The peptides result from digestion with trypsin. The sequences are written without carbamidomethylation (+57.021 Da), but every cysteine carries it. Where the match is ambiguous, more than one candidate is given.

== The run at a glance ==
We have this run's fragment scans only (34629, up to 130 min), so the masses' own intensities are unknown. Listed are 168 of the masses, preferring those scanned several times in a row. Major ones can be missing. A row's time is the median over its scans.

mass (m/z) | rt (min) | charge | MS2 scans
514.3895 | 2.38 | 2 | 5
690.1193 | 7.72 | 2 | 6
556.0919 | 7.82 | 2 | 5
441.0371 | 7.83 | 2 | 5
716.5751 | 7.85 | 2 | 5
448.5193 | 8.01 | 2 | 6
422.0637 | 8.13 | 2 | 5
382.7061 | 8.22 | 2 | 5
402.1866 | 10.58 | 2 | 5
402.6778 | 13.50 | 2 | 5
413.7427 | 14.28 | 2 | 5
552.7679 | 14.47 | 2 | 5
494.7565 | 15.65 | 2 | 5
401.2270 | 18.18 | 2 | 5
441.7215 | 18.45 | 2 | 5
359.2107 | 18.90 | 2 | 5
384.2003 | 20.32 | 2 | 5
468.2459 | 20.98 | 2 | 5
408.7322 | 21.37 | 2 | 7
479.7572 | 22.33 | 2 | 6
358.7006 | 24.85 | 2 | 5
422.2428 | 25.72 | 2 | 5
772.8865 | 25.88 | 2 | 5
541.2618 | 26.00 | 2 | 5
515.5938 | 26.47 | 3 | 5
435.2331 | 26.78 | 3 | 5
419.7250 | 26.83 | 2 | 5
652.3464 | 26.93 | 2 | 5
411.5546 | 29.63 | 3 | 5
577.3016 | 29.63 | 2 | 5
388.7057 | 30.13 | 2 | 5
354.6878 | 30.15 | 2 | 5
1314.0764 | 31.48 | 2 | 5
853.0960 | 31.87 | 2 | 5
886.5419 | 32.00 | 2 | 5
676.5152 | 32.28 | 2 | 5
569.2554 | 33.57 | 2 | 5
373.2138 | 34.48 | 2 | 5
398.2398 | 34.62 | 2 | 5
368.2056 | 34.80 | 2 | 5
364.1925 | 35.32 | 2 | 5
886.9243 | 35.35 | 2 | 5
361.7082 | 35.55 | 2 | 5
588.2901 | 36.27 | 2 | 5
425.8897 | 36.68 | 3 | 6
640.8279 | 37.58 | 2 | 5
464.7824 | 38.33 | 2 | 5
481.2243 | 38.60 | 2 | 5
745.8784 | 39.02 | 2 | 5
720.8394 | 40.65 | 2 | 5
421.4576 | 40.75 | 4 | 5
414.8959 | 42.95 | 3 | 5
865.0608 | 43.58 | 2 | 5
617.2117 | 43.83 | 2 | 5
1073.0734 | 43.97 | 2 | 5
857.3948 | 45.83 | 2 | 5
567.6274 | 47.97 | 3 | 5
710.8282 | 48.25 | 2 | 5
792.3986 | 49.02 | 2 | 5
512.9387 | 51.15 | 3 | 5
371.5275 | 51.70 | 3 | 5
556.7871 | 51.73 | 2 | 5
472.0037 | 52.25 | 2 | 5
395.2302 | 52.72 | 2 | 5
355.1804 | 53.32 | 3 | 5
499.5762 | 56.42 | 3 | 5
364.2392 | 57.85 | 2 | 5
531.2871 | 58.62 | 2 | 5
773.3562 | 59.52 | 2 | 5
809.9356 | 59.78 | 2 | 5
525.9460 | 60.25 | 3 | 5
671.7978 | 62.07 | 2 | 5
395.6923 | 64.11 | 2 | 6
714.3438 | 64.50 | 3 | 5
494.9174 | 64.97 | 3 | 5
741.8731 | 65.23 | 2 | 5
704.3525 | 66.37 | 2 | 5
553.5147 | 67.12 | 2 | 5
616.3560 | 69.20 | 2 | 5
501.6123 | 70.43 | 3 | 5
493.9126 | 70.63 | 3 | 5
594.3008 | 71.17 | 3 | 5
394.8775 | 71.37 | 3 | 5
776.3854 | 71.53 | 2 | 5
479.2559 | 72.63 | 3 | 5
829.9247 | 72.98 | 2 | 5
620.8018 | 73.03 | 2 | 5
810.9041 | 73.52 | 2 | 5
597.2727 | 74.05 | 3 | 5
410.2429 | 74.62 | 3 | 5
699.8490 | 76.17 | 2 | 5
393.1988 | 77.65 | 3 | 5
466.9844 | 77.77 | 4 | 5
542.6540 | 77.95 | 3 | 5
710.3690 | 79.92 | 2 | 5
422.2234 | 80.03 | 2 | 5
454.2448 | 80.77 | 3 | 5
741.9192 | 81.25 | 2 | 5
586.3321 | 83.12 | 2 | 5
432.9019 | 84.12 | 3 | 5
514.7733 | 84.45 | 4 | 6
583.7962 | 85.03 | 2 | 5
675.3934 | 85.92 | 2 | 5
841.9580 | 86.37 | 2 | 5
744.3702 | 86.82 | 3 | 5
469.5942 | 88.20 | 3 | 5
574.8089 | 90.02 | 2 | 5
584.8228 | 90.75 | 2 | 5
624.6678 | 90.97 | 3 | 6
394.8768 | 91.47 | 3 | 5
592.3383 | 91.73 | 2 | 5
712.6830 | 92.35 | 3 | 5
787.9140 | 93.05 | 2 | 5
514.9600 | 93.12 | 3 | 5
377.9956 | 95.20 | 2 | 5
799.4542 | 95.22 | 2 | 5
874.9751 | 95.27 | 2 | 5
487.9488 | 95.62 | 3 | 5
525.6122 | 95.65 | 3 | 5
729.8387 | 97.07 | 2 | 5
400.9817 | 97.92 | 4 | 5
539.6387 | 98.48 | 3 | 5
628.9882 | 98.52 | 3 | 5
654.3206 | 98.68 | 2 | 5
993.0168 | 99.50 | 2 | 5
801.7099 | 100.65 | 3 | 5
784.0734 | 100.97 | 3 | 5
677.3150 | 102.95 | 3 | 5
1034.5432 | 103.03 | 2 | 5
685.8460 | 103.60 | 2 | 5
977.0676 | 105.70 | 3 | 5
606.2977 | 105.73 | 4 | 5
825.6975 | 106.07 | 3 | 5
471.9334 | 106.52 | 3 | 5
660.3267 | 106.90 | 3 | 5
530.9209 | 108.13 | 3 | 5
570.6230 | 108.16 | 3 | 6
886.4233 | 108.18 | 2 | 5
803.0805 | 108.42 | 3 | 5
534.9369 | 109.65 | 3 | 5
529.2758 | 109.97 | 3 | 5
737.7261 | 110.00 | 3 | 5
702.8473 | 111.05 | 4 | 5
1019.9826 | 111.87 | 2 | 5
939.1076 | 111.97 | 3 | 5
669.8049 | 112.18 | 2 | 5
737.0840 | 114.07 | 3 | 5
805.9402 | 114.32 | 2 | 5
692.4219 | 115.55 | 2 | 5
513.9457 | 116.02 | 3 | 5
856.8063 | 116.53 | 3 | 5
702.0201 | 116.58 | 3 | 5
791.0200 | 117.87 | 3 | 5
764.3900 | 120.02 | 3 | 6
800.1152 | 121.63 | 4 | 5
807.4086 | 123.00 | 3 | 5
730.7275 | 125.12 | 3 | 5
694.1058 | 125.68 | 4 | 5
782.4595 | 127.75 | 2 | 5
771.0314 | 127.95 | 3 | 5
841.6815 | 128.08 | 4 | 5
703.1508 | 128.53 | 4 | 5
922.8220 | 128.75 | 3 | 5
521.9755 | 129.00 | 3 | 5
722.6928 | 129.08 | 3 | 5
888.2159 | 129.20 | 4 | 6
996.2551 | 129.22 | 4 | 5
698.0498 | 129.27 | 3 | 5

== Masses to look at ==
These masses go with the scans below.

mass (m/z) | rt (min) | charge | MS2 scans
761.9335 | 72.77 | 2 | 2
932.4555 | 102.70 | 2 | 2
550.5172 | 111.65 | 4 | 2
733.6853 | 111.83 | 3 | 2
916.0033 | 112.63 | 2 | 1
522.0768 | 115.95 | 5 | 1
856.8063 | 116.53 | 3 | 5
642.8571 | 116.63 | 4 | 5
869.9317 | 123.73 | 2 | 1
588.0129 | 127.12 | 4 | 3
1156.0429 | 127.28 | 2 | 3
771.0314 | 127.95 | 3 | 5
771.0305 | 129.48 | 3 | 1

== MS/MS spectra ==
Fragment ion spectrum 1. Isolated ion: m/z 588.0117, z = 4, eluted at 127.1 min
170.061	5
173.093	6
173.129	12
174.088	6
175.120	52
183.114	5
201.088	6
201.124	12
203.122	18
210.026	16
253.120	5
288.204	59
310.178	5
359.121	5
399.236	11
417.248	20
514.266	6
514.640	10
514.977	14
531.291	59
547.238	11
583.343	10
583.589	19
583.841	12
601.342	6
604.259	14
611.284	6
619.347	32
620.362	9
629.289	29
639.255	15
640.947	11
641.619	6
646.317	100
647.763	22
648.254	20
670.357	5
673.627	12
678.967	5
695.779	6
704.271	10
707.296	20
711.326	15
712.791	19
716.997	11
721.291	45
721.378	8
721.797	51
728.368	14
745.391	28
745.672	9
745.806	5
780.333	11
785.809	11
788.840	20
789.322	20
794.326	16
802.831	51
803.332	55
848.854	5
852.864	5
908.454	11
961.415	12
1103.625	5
Leading candidate: NSLNPKDWWDFYVDNEIR with a calcium ion in place of two protons (+37.947 Da) (unlocalised) - 90%
Assignments:
- 175.120: y1
- 288.204: y2
- 417.248: y3
- 531.291: y4
- 646.317: y5
- 745.391: y6
- 908.454: y7
- 640.947: y14+++
- 678.967: y15+++
- 745.672: y17+++
- 647.763: b10++
- 721.291: b11++
- 802.831: b12++
- 399.236: y3-H2O
- 514.266: y4-NH3
- 629.289: y5-NH3
- 728.368: y6-NH3
- 639.255: b10-NH3++
- 712.791: b11-NH3++
- 794.326: b12-NH3++
- 174.088: a2
- 173.129: internal-SL-CO
- 183.114: internal-SL-H2O
- 201.124: internal-SL
- 359.121: internal-DNE
- 721.797: b11++ isotope
- 803.332: b12++ isotope

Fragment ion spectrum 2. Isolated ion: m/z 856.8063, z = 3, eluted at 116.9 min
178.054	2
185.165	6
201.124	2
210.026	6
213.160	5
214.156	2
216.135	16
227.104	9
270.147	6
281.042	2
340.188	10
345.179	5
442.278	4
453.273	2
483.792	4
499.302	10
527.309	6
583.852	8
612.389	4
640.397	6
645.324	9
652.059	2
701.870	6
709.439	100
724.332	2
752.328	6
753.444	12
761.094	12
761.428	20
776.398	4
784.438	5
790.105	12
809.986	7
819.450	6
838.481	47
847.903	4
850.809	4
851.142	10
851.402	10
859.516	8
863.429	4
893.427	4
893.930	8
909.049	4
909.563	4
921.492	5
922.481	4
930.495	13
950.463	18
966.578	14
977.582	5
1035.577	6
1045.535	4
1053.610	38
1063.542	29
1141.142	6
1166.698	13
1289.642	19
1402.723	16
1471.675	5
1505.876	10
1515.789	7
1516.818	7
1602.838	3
Leading candidate: LSSPDDHVVLPEIISKEPLGPAVR - 99%
Assignments:
- 442.278: y4
- 499.302: y5
- 612.389: y6
- 709.439: y7
- 838.481: y8
- 966.578: y9
- 483.792: y9++
- 1053.610: y10
- 527.309: y10++
- 1166.698: y11
- 583.852: y11++
- 640.397: y12++
- 1505.876: y14
- 753.444: y14++
- 809.986: y15++
- 859.516: y16++
- 909.049: y17++
- 977.582: y18++
- 1141.142: y21++
- 761.094: y21+++
- 790.105: y22+++
- 201.124: b2
- 752.328: b7
- 851.402: b8
- 950.463: b9
- 1063.542: b10
- 1289.642: b12
- 645.324: b12++
- 1402.723: b13
- 701.870: b13++
- 1602.838: b15
- 930.495: b17++
- 1035.577: b19++
- 270.147: b3-H2O
- 1045.535: b10-H2O
- 921.492: b17-H2O++
- 724.332: a7
- 850.809: prec-H2O+++
- 851.142: prec-NH3+++
- 185.165: internal-VL-CO
- 213.160: internal-VL
- 216.135: internal-SK
- 227.104: internal-PE
- 340.188: internal-LPE
- 345.179: internal-SKE
- 453.273: internal-LPEI
- 761.428: y21+++ isotope

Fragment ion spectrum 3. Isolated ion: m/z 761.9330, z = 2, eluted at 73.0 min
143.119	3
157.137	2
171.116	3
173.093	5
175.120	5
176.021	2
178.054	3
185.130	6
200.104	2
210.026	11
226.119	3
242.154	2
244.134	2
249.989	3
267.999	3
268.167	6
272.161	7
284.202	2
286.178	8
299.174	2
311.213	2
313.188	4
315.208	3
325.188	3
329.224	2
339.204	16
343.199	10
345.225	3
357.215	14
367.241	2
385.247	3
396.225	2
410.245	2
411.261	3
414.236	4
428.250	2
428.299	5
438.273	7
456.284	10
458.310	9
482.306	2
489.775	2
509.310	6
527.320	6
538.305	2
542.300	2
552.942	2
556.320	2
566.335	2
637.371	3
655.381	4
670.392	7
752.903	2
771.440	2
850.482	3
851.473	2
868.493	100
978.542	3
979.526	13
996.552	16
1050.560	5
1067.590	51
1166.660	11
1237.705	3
Leading candidate: LATAVAQPTPDIAVR - 99%
Assignments:
- 175.120: y1
- 345.225: y3
- 458.310: y4
- 670.392: y6
- 771.440: y7
- 868.493: y8
- 996.552: y9
- 1067.590: y10
- 1166.660: y11
- 1237.705: y12
- 185.130: b2
- 286.178: b3
- 357.215: b4
- 456.284: b5
- 527.320: b6
- 655.381: b7
- 850.482: y8-H2O
- 851.473: y8-NH3
- 978.542: y9-H2O
- 979.526: y9-NH3
- 489.775: y9-H2O++
- 1050.560: y10-NH3
- 268.167: b3-H2O
- 339.204: b4-H2O
- 438.273: b5-H2O
- 509.310: b6-H2O
- 637.371: b7-H2O
- 157.137: a2
- 173.093: internal-AT
- 200.104: internal-AQ
- 226.119: internal-QP
- 272.161: internal-TAV
- 299.174: internal-VAQ
- 343.199: internal-ATAV
- 396.225: internal-VAQP

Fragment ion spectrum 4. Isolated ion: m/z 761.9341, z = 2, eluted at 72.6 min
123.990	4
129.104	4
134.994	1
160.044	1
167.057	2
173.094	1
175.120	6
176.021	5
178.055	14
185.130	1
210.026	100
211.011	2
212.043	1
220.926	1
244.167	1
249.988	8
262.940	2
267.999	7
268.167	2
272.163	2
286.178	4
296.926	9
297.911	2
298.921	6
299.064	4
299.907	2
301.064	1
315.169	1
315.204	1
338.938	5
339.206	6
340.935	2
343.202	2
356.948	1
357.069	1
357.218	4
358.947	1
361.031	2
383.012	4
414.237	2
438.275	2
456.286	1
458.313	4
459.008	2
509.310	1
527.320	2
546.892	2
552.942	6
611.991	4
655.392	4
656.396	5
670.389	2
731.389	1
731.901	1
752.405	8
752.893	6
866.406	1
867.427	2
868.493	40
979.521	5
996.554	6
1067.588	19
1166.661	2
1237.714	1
Same precursor as scan 3 and at about the same time. Shared peaks include scan 3's y1, y4, y6, y8, y9, y10, y11 and y12.
Leading candidate: LATAVAQPTPDIAVR - 99%
Assignments:
- 175.120: y1
- 458.313: y4
- 670.389: y6
- 868.493: y8
- 996.554: y9
- 1067.588: y10
- 1166.661: y11
- 1237.714: y12
- 185.130: b2
- 286.178: b3
- 357.218: b4
- 456.286: b5
- 527.320: b6
- 979.521: y9-NH3
- 268.167: b3-H2O
- 339.206: b4-H2O
- 438.275: b5-H2O
- 509.310: b6-H2O
- 272.163: internal-TAV
- 343.202: internal-ATAV

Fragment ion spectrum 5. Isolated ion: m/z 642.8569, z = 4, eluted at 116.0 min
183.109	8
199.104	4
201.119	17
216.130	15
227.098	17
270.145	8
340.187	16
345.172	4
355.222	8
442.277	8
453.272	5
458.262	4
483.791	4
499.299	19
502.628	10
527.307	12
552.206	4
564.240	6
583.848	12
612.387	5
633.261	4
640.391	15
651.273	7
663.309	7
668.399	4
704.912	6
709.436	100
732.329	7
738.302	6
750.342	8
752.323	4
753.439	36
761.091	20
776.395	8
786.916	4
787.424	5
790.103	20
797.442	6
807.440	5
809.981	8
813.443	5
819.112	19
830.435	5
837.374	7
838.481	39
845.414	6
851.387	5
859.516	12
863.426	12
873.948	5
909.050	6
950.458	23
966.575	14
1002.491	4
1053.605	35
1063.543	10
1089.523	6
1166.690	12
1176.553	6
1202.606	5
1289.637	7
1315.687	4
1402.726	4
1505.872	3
The same neutral mass as scan 2, at another charge. The peaks in common include scan 2's y12++, y14, y14++, y15++, y16++, y17++, y21+++ and y22+++.
Leading candidate: LSSPDDHVVLPEIISKEPLGPAVR - 99%
Assignments:
- 442.277: y4
- 499.299: y5
- 612.387: y6
- 709.436: y7
- 355.222: y7++
- 838.481: y8
- 966.575: y9
- 483.791: y9++
- 1053.605: y10
- 527.307: y10++
- 1166.690: y11
- 583.848: y11++
- 640.391: y12++
- 704.912: y13++
- 1505.872: y14
- 753.439: y14++
- 502.628: y14+++
- 809.981: y15++
- 859.516: y16++
- 909.050: y17++
- 761.091: y21+++
- 790.103: y22+++
- 819.112: y23+++
- 752.323: b7
- 851.387: b8
- 950.458: b9
- 1063.543: b10
- 1289.637: b12
- 1402.726: b13
- 270.145: b3-H2O
- 340.187: internal-LPE
- 453.272: internal-LPEI
- 458.262: internal-ISKE
- 564.240: internal-PDDHV
- 663.309: internal-PDDHVV
- 668.399: internal-PEIISK

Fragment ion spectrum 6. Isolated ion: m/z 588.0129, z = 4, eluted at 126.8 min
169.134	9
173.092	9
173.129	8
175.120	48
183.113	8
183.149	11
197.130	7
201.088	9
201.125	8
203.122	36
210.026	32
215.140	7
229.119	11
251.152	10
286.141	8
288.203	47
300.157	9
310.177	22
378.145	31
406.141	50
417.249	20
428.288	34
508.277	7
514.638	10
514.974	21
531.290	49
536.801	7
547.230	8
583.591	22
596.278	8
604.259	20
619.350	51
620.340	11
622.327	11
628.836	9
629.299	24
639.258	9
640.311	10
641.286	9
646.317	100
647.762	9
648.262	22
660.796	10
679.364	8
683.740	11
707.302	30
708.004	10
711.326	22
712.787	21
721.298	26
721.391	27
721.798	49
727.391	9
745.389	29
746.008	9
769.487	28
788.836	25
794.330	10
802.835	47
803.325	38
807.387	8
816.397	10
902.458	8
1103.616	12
Leading candidate: NSLNPKDWWDFYVDNEIR with a calcium ion in place of two protons (+37.947 Da) (unlocalised) - 40%
Assignments:
- 175.120: y1
- 288.203: y2
- 417.249: y3
- 531.290: y4
- 646.317: y5
- 745.389: y6
- 647.762: b10++
- 721.298: b11++
- 802.835: b12++
- 629.299: y5-NH3
- 639.258: b10-NH3++
- 712.787: b11-NH3++

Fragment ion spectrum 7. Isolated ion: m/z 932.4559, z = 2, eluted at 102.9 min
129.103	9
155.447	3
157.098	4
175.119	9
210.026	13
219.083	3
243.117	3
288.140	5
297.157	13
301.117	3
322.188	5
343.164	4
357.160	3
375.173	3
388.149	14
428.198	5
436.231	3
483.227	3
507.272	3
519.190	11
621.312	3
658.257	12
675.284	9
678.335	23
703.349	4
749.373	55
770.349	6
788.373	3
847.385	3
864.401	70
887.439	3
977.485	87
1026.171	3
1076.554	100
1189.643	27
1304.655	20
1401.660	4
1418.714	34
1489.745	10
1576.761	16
Leading candidate: GVMSANDIVIDAGNANFR - 99%
Assignments:
- 175.119: y1
- 322.188: y2
- 436.231: y3
- 507.272: y4
- 621.312: y5
- 678.335: y6
- 749.373: y7
- 864.401: y8
- 977.485: y9
- 1076.554: y10
- 1189.643: y11
- 1304.655: y12
- 1418.714: y13
- 1489.745: y14
- 1576.761: y15
- 157.098: b2
- 288.140: b3
- 375.173: b4
- 675.284: b7
- 788.373: b8
- 887.439: b9
- 847.385: y8-NH3
- 1401.660: y13-NH3
- 357.160: b4-H2O
- 428.198: b5-H2O
- 658.257: b7-NH3
- 770.349: b8-H2O
- 129.103: a2
- 219.083: internal-MS
- 301.117: internal-AND
- 343.164: internal-NDI
- 388.149: internal-SAND

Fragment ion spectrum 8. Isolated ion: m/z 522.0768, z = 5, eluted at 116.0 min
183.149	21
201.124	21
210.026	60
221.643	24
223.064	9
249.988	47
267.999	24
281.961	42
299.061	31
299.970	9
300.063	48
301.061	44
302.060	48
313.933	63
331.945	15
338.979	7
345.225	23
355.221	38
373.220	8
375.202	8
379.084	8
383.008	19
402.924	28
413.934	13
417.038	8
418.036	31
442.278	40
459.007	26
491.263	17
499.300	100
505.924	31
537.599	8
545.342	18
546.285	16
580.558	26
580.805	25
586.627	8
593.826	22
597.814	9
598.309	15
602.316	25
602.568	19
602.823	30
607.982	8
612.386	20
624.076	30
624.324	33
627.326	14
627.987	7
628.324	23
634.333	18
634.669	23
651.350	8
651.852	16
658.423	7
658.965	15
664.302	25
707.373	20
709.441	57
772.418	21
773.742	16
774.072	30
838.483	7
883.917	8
Leading candidate: LSSPDDHVVLPEIISKEPLGPAVR plus a calcium ion in place of two protons (+37.947 Da), site not determined - 40%
Assignments:
- 345.225: y3
- 442.278: y4
- 221.643: y4++
- 499.300: y5
- 612.386: y6
- 709.441: y7
- 355.221: y7++
- 546.285: y10++
- 602.823: y11++
- 772.418: y14++
- 773.742: y21+++
- 201.124: b2
- 580.805: b11++
- 593.826: y11-H2O++
- 774.072: y21+++ isotope

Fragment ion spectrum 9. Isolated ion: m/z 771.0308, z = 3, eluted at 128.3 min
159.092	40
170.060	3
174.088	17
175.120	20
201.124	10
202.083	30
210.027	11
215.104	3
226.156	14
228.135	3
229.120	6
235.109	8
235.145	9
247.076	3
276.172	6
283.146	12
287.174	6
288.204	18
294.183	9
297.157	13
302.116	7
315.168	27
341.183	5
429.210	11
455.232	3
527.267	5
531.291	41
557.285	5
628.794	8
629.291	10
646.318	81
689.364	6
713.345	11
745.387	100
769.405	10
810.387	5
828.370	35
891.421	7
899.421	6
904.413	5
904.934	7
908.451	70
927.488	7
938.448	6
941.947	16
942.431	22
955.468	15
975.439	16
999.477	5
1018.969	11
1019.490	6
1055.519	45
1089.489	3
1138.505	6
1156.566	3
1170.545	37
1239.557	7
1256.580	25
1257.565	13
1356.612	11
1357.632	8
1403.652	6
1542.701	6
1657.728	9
Compared with scan 1, the neutral mass is about 37.95 Da lighter. Shared peaks include scan 1's y1, y2, y4, y5, y6 and y7. Moved by the same mass, divided by the ion's charge: that scan's b10++ to 628.794.
Leading candidate: NSLNPKDWWDFYVDNEIR - 99%
Assignments:
- 175.120: y1
- 288.204: y2
- 531.291: y4
- 646.318: y5
- 745.387: y6
- 908.451: y7
- 1055.519: y8
- 1170.545: y9
- 1542.701: y11
- 1657.728: y12
- 941.947: y14++
- 202.083: b2
- 315.168: b3
- 429.210: b4
- 955.468: b8
- 1256.580: b10
- 628.794: b10++
- 1403.652: b11
- 629.291: y5-NH3
- 891.421: y7-NH3
- 297.157: b3-H2O
- 938.448: b8-NH3
- 1239.557: b10-NH3
- 174.088: a2
- 287.174: a3
- 201.124: internal-SL
- 215.104: internal-VD
- 226.156: internal-PK
- 228.135: internal-LN
- 302.116: internal-DW
- 341.183: internal-PKD
- 527.267: internal-PKDW
- 713.345: internal-PKDWW
- 828.370: internal-PKDWWD
- 159.092: imm. W

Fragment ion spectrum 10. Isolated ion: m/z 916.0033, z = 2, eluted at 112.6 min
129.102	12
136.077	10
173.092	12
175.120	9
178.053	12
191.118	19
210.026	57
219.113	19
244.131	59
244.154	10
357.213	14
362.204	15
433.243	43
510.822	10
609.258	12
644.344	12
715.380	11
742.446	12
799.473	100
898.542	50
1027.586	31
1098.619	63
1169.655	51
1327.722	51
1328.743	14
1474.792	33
Leading candidate: TAALFSAAAEVGPVIAGASK - 99%
Assignments:
- 362.204: y4
- 433.243: y5
- 742.446: y8
- 799.473: y9
- 898.542: y10
- 1027.586: y11
- 1098.619: y12
- 1169.655: y13
- 1327.722: y15
- 1474.792: y16
- 173.092: b2
- 244.131: b3
- 357.213: b4
- 129.102: y1-H2O
- 644.344: b7-H2O
- 715.380: b8-H2O

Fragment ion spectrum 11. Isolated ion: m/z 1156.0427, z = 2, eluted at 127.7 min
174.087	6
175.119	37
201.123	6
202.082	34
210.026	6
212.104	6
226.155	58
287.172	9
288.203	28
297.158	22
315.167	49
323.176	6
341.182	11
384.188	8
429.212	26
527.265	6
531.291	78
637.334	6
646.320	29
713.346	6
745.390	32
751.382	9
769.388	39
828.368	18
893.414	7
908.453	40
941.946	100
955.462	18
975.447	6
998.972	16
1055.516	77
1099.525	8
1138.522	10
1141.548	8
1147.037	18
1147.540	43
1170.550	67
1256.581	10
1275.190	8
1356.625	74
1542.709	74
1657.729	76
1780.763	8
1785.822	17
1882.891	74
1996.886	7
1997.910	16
The same neutral mass as scan 9, in a different charge state. Recurring here: scan 9's y5, y6, y7, y8, y9, y11, y12 and y14++.
Leading candidate: NSLNPKDWWDFYVDNEIR - 99%
Assignments:
- 175.119: y1
- 288.203: y2
- 531.291: y4
- 646.320: y5
- 745.390: y6
- 908.453: y7
- 1055.516: y8
- 1170.550: y9
- 1356.625: y10
- 1542.709: y11
- 1657.729: y12
- 1785.822: y13
- 893.414: y13++
- 1882.891: y14
- 941.946: y14++
- 1996.886: y15
- 998.972: y15++
- 202.082: b2
- 315.167: b3
- 429.212: b4
- 769.388: b7
- 955.462: b8
- 1141.548: b9
- 1256.581: b10
- 297.158: b3-H2O
- 637.334: b6-NH3
- 751.382: b7-H2O
- 174.087: a2
- 287.172: a3
- 1147.037: prec-H2O++
- 1147.540: prec-NH3++
- 201.123: internal-SL
- 212.104: internal-NP
- 226.155: internal-PK
- 341.182: internal-PKD
- 527.265: internal-PKDW
- 713.346: internal-PKDWW
- 828.368: internal-PKDWWD

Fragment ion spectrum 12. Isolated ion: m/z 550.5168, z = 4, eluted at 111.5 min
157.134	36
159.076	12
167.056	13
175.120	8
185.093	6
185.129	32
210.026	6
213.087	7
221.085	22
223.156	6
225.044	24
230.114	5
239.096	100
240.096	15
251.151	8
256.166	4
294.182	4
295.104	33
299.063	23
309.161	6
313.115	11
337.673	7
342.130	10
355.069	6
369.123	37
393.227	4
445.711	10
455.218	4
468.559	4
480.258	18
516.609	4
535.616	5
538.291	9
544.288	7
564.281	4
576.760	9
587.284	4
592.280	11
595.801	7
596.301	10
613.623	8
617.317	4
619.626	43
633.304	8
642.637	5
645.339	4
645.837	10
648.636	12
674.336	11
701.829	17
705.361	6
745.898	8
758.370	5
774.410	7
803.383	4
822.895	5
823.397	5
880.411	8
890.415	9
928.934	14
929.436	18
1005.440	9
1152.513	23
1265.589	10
Leading candidate: LAASPDELHIFDSEGHSFAR - 99%
Assignments:
- 175.120: y1
- 393.227: y3
- 480.258: y4
- 617.317: y5
- 309.161: y5++
- 674.336: y6
- 337.673: y6++
- 803.383: y7
- 890.415: y8
- 445.711: y8++
- 1005.440: y9
- 1152.513: y10
- 576.760: y10++
- 1265.589: y11
- 633.304: y11++
- 701.829: y12++
- 758.370: y13++
- 822.895: y14++
- 880.411: y15++
- 928.934: y16++
- 619.626: y16+++
- 648.636: y17+++
- 185.129: b2
- 256.166: b3
- 157.134: a2
- 230.114: internal-AAS
- 342.130: internal-PDE
- 455.218: internal-PDEL
- 705.361: internal-PDELHI
- 823.397: y14++ isotope
- 929.436: y16++ isotope

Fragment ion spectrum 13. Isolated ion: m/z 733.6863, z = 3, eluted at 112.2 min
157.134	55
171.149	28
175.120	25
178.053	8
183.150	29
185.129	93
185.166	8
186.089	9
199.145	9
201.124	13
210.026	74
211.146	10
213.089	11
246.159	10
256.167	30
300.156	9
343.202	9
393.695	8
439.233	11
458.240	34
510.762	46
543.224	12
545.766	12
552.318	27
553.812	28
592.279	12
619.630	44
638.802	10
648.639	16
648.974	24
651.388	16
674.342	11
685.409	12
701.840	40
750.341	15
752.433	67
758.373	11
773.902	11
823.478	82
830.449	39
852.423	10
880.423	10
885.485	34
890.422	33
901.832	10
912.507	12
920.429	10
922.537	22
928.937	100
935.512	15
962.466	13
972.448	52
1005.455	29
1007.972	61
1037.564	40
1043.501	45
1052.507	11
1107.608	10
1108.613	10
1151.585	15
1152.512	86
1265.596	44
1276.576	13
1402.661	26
Same neutral mass as scan 12, in a different charge state. The peaks in common include scan 12's y9, y10, y11, y12++, y13++, y15++, y16++ and y17+++.
Leading candidate: LAASPDELHIFDSEGHSFAR - 99%
Assignments:
- 175.120: y1
- 246.159: y2
- 674.342: y6
- 890.422: y8
- 1005.455: y9
- 1152.512: y10
- 1265.596: y11
- 1402.661: y12
- 701.840: y12++
- 758.373: y13++
- 880.423: y15++
- 928.937: y16++
- 972.448: y17++
- 648.639: y17+++
- 1007.972: y18++
- 1043.501: y19++
- 185.129: b2
- 256.167: b3
- 343.202: b4
- 300.156: y5-H2O++
- 920.429: y16-NH3++
- 157.134: a2
- 213.089: internal-PD
- 592.279: internal-PDELH
- 648.974: y17+++ isotope
Probable co-eluting peptide: ANSGHPGLPMGAADVATVLYTR (3+, m/z 733.37): b2 186.089, y3 439.233, y4 552.318, y5 651.388, y6 752.433, y7 823.478, y8 922.537, y9 1037.564, y10 1108.613, b14 1276.576

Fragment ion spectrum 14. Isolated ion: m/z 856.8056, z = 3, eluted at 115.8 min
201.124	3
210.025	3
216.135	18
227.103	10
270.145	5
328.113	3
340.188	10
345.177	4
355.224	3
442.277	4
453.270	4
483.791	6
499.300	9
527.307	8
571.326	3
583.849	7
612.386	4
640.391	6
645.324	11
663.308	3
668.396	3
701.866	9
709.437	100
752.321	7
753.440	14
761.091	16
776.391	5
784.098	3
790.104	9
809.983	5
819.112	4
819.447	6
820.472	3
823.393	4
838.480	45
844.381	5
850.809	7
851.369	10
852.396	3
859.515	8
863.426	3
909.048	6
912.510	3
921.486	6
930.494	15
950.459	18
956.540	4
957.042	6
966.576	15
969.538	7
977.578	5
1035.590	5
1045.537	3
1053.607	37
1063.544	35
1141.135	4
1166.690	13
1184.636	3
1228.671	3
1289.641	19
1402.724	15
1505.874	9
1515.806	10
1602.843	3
The same precursor as scan 2. Shared peaks include that scan's y14++, y15++, y16++, y17++, y18++, y21++, y21+++ and y22+++.
Leading candidate: LSSPDDHVVLPEIISKEPLGPAVR - 99%
Assignments:
- 442.277: y4
- 499.300: y5
- 612.386: y6
- 709.437: y7
- 355.224: y7++
- 838.480: y8
- 966.576: y9
- 483.791: y9++
- 1053.607: y10
- 527.307: y10++
- 1166.690: y11
- 583.849: y11++
- 640.391: y12++
- 1505.874: y14
- 753.440: y14++
- 809.983: y15++
- 859.515: y16++
- 909.048: y17++
- 977.578: y18++
- 1141.135: y21++
- 761.091: y21+++
- 790.104: y22+++
- 819.112: y23+++
- 201.124: b2
- 752.321: b7
- 950.459: b9
- 1063.544: b10
- 1289.641: b12
- 645.324: b12++
- 1402.724: b13
- 701.866: b13++
- 1515.806: b14
- 1602.843: b15
- 930.494: b17++
- 820.472: y8-H2O
- 1035.590: y10-H2O
- 270.145: b3-H2O
- 1045.537: b10-H2O
- 921.486: b17-H2O++
- 850.809: prec-H2O+++
- 216.135: internal-SK
- 227.103: internal-PE
- 328.113: internal-PDD
- 340.188: internal-LPE
- 345.177: internal-SKE
- 453.270: internal-LPEI
- 663.308: internal-PDDHVV
- 668.396: internal-PEIISK
- 819.447: y23+++ isotope

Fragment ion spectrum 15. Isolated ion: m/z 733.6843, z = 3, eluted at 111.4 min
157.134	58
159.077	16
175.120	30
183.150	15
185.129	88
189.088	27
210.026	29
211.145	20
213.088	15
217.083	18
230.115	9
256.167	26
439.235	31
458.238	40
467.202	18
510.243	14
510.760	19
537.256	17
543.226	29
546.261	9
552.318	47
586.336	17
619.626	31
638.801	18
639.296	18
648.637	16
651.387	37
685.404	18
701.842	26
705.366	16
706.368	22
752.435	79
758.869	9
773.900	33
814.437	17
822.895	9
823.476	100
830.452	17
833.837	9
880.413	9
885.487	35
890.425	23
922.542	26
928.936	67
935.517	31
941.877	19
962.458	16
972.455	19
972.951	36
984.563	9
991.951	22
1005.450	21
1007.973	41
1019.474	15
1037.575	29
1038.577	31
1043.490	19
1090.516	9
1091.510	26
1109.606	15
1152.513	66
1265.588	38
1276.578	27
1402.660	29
Same precursor as scan 13. The peaks in common include that scan's y12, y12++, y15++, y16++, y17++, y17+++, y18++ and y19++.
Leading candidate: LAASPDELHIFDSEGHSFAR - 99%
Assignments:
- 175.120: y1
- 890.425: y8
- 1005.450: y9
- 1152.513: y10
- 1265.588: y11
- 1402.660: y12
- 701.842: y12++
- 822.895: y14++
- 880.413: y15++
- 928.936: y16++
- 972.455: y17++
- 648.637: y17+++
- 1007.973: y18++
- 1043.490: y19++
- 185.129: b2
- 256.167: b3
- 157.134: a2
- 230.115: internal-AAS
- 705.366: internal-PDELHI
- 972.951: y17++ isotope
Probable co-eluting peptide: ANSGHPGLPMGAADVATVLYTR (3+, m/z 733.37): y3 439.235, b5 467.202, y4 552.318, y5 651.387, y6 752.435, y7 823.476, y8 922.542, b10 962.458, b11 1019.474, y9 1037.575, b12 1090.516, b14 1276.578

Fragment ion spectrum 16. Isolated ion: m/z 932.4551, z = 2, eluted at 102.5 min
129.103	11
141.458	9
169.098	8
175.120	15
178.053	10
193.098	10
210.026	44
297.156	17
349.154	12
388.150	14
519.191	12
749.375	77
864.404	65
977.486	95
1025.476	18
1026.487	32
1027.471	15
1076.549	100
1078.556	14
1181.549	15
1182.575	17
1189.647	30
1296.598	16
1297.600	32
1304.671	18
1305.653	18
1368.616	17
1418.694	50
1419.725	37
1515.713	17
Same precursor as scan 7 and at about the same time. Recurring here: that scan's y1, y7, y8, y9, y10, y11, y12 and y13.
Leading candidate: GVMSANDIVIDAGNANFR - 90%
Assignments:
- 175.120: y1
- 749.375: y7
- 864.404: y8
- 977.486: y9
- 1076.549: y10
- 1189.647: y11
- 1304.671: y12
- 1418.694: y13
- 129.103: a2
- 388.150: internal-SAND

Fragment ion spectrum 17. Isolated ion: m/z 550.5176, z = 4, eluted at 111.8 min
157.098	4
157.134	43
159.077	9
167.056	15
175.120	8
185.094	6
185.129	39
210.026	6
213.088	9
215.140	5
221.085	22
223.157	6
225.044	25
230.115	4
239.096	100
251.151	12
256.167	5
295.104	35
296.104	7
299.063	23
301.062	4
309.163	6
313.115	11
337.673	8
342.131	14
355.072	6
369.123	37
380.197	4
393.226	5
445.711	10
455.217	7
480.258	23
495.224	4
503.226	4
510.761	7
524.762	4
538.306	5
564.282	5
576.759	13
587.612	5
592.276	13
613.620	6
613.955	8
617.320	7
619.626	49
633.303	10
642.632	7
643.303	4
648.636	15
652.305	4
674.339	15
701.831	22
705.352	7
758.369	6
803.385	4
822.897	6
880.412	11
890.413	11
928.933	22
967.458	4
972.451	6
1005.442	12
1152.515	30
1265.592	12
Same precursor as scan 12 and at about the same time. The peaks in common include that scan's y11++, y12++, y13++, y14++, y15++, y16++, y16+++ and y17+++.
Leading candidate: LAASPDELHIFDSEGHSFAR - 99%
Assignments:
- 175.120: y1
- 393.226: y3
- 480.258: y4
- 617.320: y5
- 309.163: y5++
- 674.339: y6
- 337.673: y6++
- 803.385: y7
- 890.413: y8
- 445.711: y8++
- 1005.442: y9
- 503.226: y9++
- 1152.515: y10
- 576.759: y10++
- 1265.592: y11
- 633.303: y11++
- 701.831: y12++
- 758.369: y13++
- 822.897: y14++
- 880.412: y15++
- 928.933: y16++
- 619.626: y16+++
- 972.451: y17++
- 648.636: y17+++
- 185.129: b2
- 256.167: b3
- 157.134: a2
- 157.098: internal-SP-CO
- 159.077: internal-AS
- 185.094: internal-SP
- 213.088: internal-PD
- 223.157: internal-LH-CO
- 230.115: internal-AAS
- 251.151: internal-LH
- 342.131: internal-PDE
- 380.197: internal-ELH
- 455.217: internal-PDEL
- 495.224: internal-DELH
- 592.276: internal-PDELH

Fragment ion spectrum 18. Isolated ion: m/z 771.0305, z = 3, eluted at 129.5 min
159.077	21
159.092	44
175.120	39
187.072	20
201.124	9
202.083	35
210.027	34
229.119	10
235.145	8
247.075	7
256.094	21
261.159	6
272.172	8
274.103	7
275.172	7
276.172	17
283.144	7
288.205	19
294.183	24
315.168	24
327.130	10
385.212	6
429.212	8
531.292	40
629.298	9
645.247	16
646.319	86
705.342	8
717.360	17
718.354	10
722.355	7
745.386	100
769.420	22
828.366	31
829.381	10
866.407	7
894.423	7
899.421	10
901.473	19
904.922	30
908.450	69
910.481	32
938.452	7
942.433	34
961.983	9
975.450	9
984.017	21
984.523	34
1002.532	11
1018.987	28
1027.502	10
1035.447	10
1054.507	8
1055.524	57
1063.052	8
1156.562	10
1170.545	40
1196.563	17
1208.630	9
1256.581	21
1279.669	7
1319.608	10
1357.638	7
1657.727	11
The same precursor as scan 9. Recurring here: that scan's y2, y4, y5, y6, y7, y8, y9 and y12.
Leading candidate: NSLNPKDWWDFYVDNEIR - 99%
Assignments:
- 175.120: y1
- 288.205: y2
- 531.292: y4
- 646.319: y5
- 745.386: y6
- 908.450: y7
- 1055.524: y8
- 1170.545: y9
- 1657.727: y12
- 829.381: y12++
- 202.083: b2
- 315.168: b3
- 429.212: b4
- 1256.581: b10
- 629.298: y5-NH3
- 938.452: b8-NH3
- 201.124: internal-SL
- 828.366: internal-PKDWWD
- 159.092: imm. W

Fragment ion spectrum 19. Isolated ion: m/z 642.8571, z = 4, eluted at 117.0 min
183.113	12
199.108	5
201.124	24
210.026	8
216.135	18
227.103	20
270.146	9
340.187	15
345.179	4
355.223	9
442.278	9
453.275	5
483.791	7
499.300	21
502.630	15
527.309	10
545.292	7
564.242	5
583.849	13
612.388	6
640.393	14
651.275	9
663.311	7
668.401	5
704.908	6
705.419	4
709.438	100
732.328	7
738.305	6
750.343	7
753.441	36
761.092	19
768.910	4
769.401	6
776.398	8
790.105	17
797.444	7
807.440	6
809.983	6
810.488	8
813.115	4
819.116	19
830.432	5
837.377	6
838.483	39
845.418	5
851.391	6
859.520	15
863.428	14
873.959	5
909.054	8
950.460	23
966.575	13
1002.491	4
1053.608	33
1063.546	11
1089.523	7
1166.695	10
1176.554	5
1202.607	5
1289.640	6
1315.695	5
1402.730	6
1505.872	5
Same precursor as scan 5. The peaks in common include that scan's y14++, y14+++, y15++, y16++, y17++, y21+++, y22+++ and y23+++.
Leading candidate: LSSPDDHVVLPEIISKEPLGPAVR - 99%
Assignments:
- 442.278: y4
- 499.300: y5
- 612.388: y6
- 709.438: y7
- 355.223: y7++
- 838.483: y8
- 966.575: y9
- 483.791: y9++
- 1053.608: y10
- 527.309: y10++
- 1166.695: y11
- 583.849: y11++
- 640.393: y12++
- 704.908: y13++
- 1505.872: y14
- 753.441: y14++
- 502.630: y14+++
- 809.983: y15++
- 859.520: y16++
- 909.054: y17++
- 761.092: y21+++
- 790.105: y22+++
- 819.116: y23+++
- 201.124: b2
- 851.391: b8
- 950.460: b9
- 1063.546: b10
- 1289.640: b12
- 1402.730: b13
- 183.113: b2-H2O
- 270.146: b3-H2O
- 199.108: internal-PE-CO
- 216.135: internal-SK
- 227.103: internal-PE
- 340.187: internal-LPE
- 345.179: internal-SKE
- 453.275: internal-LPEI
- 564.242: internal-PDDHV
- 663.311: internal-PDDHVV
- 668.401: internal-PEIISK
- 810.488: y15++ isotope

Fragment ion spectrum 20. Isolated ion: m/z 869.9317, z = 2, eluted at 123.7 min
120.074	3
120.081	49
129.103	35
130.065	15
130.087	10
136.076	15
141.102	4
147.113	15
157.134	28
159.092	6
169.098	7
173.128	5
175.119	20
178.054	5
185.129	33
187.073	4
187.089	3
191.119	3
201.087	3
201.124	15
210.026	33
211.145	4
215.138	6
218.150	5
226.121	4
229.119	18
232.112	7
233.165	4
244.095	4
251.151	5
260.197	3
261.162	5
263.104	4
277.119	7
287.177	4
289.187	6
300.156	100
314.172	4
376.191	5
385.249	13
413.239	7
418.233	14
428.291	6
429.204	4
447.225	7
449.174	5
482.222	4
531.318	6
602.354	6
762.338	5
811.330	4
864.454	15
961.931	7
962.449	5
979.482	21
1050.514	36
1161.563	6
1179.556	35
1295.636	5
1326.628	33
Leading candidate: ALDLFEADFDALEAAK - 99%
Assignments:
- 147.113: y1
- 218.150: y2
- 289.187: y3
- 418.233: y4
- 531.318: y5
- 602.354: y6
- 864.454: y8
- 979.482: y9
- 1050.514: y10
- 1179.556: y11
- 1326.628: y12
- 185.129: b2
- 300.156: b3
- 413.239: b4
- 129.103: y1-H2O
- 130.087: y1-NH3
- 201.124: y2-NH3
- 962.449: y9-NH3
- 1161.563: y11-H2O
- 157.134: a2
- 385.249: a4
- 187.073: internal-AD
- 201.087: internal-EA
- 229.119: internal-LD
- 233.165: internal-LF-CO
- 261.162: internal-LF
- 263.104: internal-DF
- 277.119: internal-FE
- 314.172: internal-ALE
- 447.225: internal-FDAL
- 120.081: imm. F

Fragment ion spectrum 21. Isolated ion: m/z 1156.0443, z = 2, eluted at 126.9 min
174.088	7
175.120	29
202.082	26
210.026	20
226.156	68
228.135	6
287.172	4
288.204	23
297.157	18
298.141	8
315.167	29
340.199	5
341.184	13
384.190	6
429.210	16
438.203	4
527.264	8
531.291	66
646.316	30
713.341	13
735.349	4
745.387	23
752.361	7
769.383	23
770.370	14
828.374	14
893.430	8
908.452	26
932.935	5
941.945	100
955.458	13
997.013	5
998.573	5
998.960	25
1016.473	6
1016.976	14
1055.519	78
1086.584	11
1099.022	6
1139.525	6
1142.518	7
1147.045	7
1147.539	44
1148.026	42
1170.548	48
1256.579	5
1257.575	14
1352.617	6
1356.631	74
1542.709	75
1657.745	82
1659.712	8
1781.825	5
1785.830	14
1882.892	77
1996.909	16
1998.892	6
Same precursor as scan 11. Shared peaks include scan 11's y11, y12, y13, y13++, y14, y14++, y15 and y15++.
Leading candidate: NSLNPKDWWDFYVDNEIR - 99%
Assignments:
- 175.120: y1
- 288.204: y2
- 531.291: y4
- 646.316: y5
- 745.387: y6
- 908.452: y7
- 1055.519: y8
- 1170.548: y9
- 1356.631: y10
- 1542.709: y11
- 1657.745: y12
- 1785.830: y13
- 893.430: y13++
- 1882.892: y14
- 941.945: y14++
- 1996.909: y15
- 998.960: y15++
- 1099.022: y17++
- 202.082: b2
- 315.167: b3
- 429.210: b4
- 769.383: b7
- 955.458: b8
- 1256.579: b10
- 932.935: y14-H2O++
- 297.157: b3-H2O
- 298.141: b3-NH3
- 752.361: b7-NH3
- 174.088: a2
- 287.172: a3
- 1147.045: prec-H2O++
- 1147.539: prec-NH3++
- 226.156: internal-PK
- 228.135: internal-LN
- 340.199: internal-NPK
- 341.184: internal-PKD
- 527.264: internal-PKDW
- 713.341: internal-PKDWW
- 828.374: internal-PKDWWD

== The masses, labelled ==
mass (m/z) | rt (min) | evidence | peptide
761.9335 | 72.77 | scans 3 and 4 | LATAVAQPTPDIAVR
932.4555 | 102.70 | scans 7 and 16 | GVMSANDIVIDAGNANFR
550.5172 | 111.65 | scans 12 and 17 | LAASPDELHIFDSEGHSFAR
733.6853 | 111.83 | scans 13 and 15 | LAASPDELHIFDSEGHSFAR
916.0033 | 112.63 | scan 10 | TAALFSAAAEVGPVIAGASK
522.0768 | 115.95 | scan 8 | LSSPDDHVVLPEIISKEPLGPAVR plus a calcium ion in place of two protons (+37.947 Da), site not determined (only a guess)
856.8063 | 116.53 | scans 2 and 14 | LSSPDDHVVLPEIISKEPLGPAVR
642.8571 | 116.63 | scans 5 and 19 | LSSPDDHVVLPEIISKEPLGPAVR
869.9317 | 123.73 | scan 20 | ALDLFEADFDALEAAK
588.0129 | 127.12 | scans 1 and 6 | NSLNPKDWWDFYVDNEIR with a calcium ion in place of two protons (+37.947 Da); the site is not settled
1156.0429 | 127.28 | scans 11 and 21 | NSLNPKDWWDFYVDNEIR
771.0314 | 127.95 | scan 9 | NSLNPKDWWDFYVDNEIR
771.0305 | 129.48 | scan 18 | NSLNPKDWWDFYVDNEIR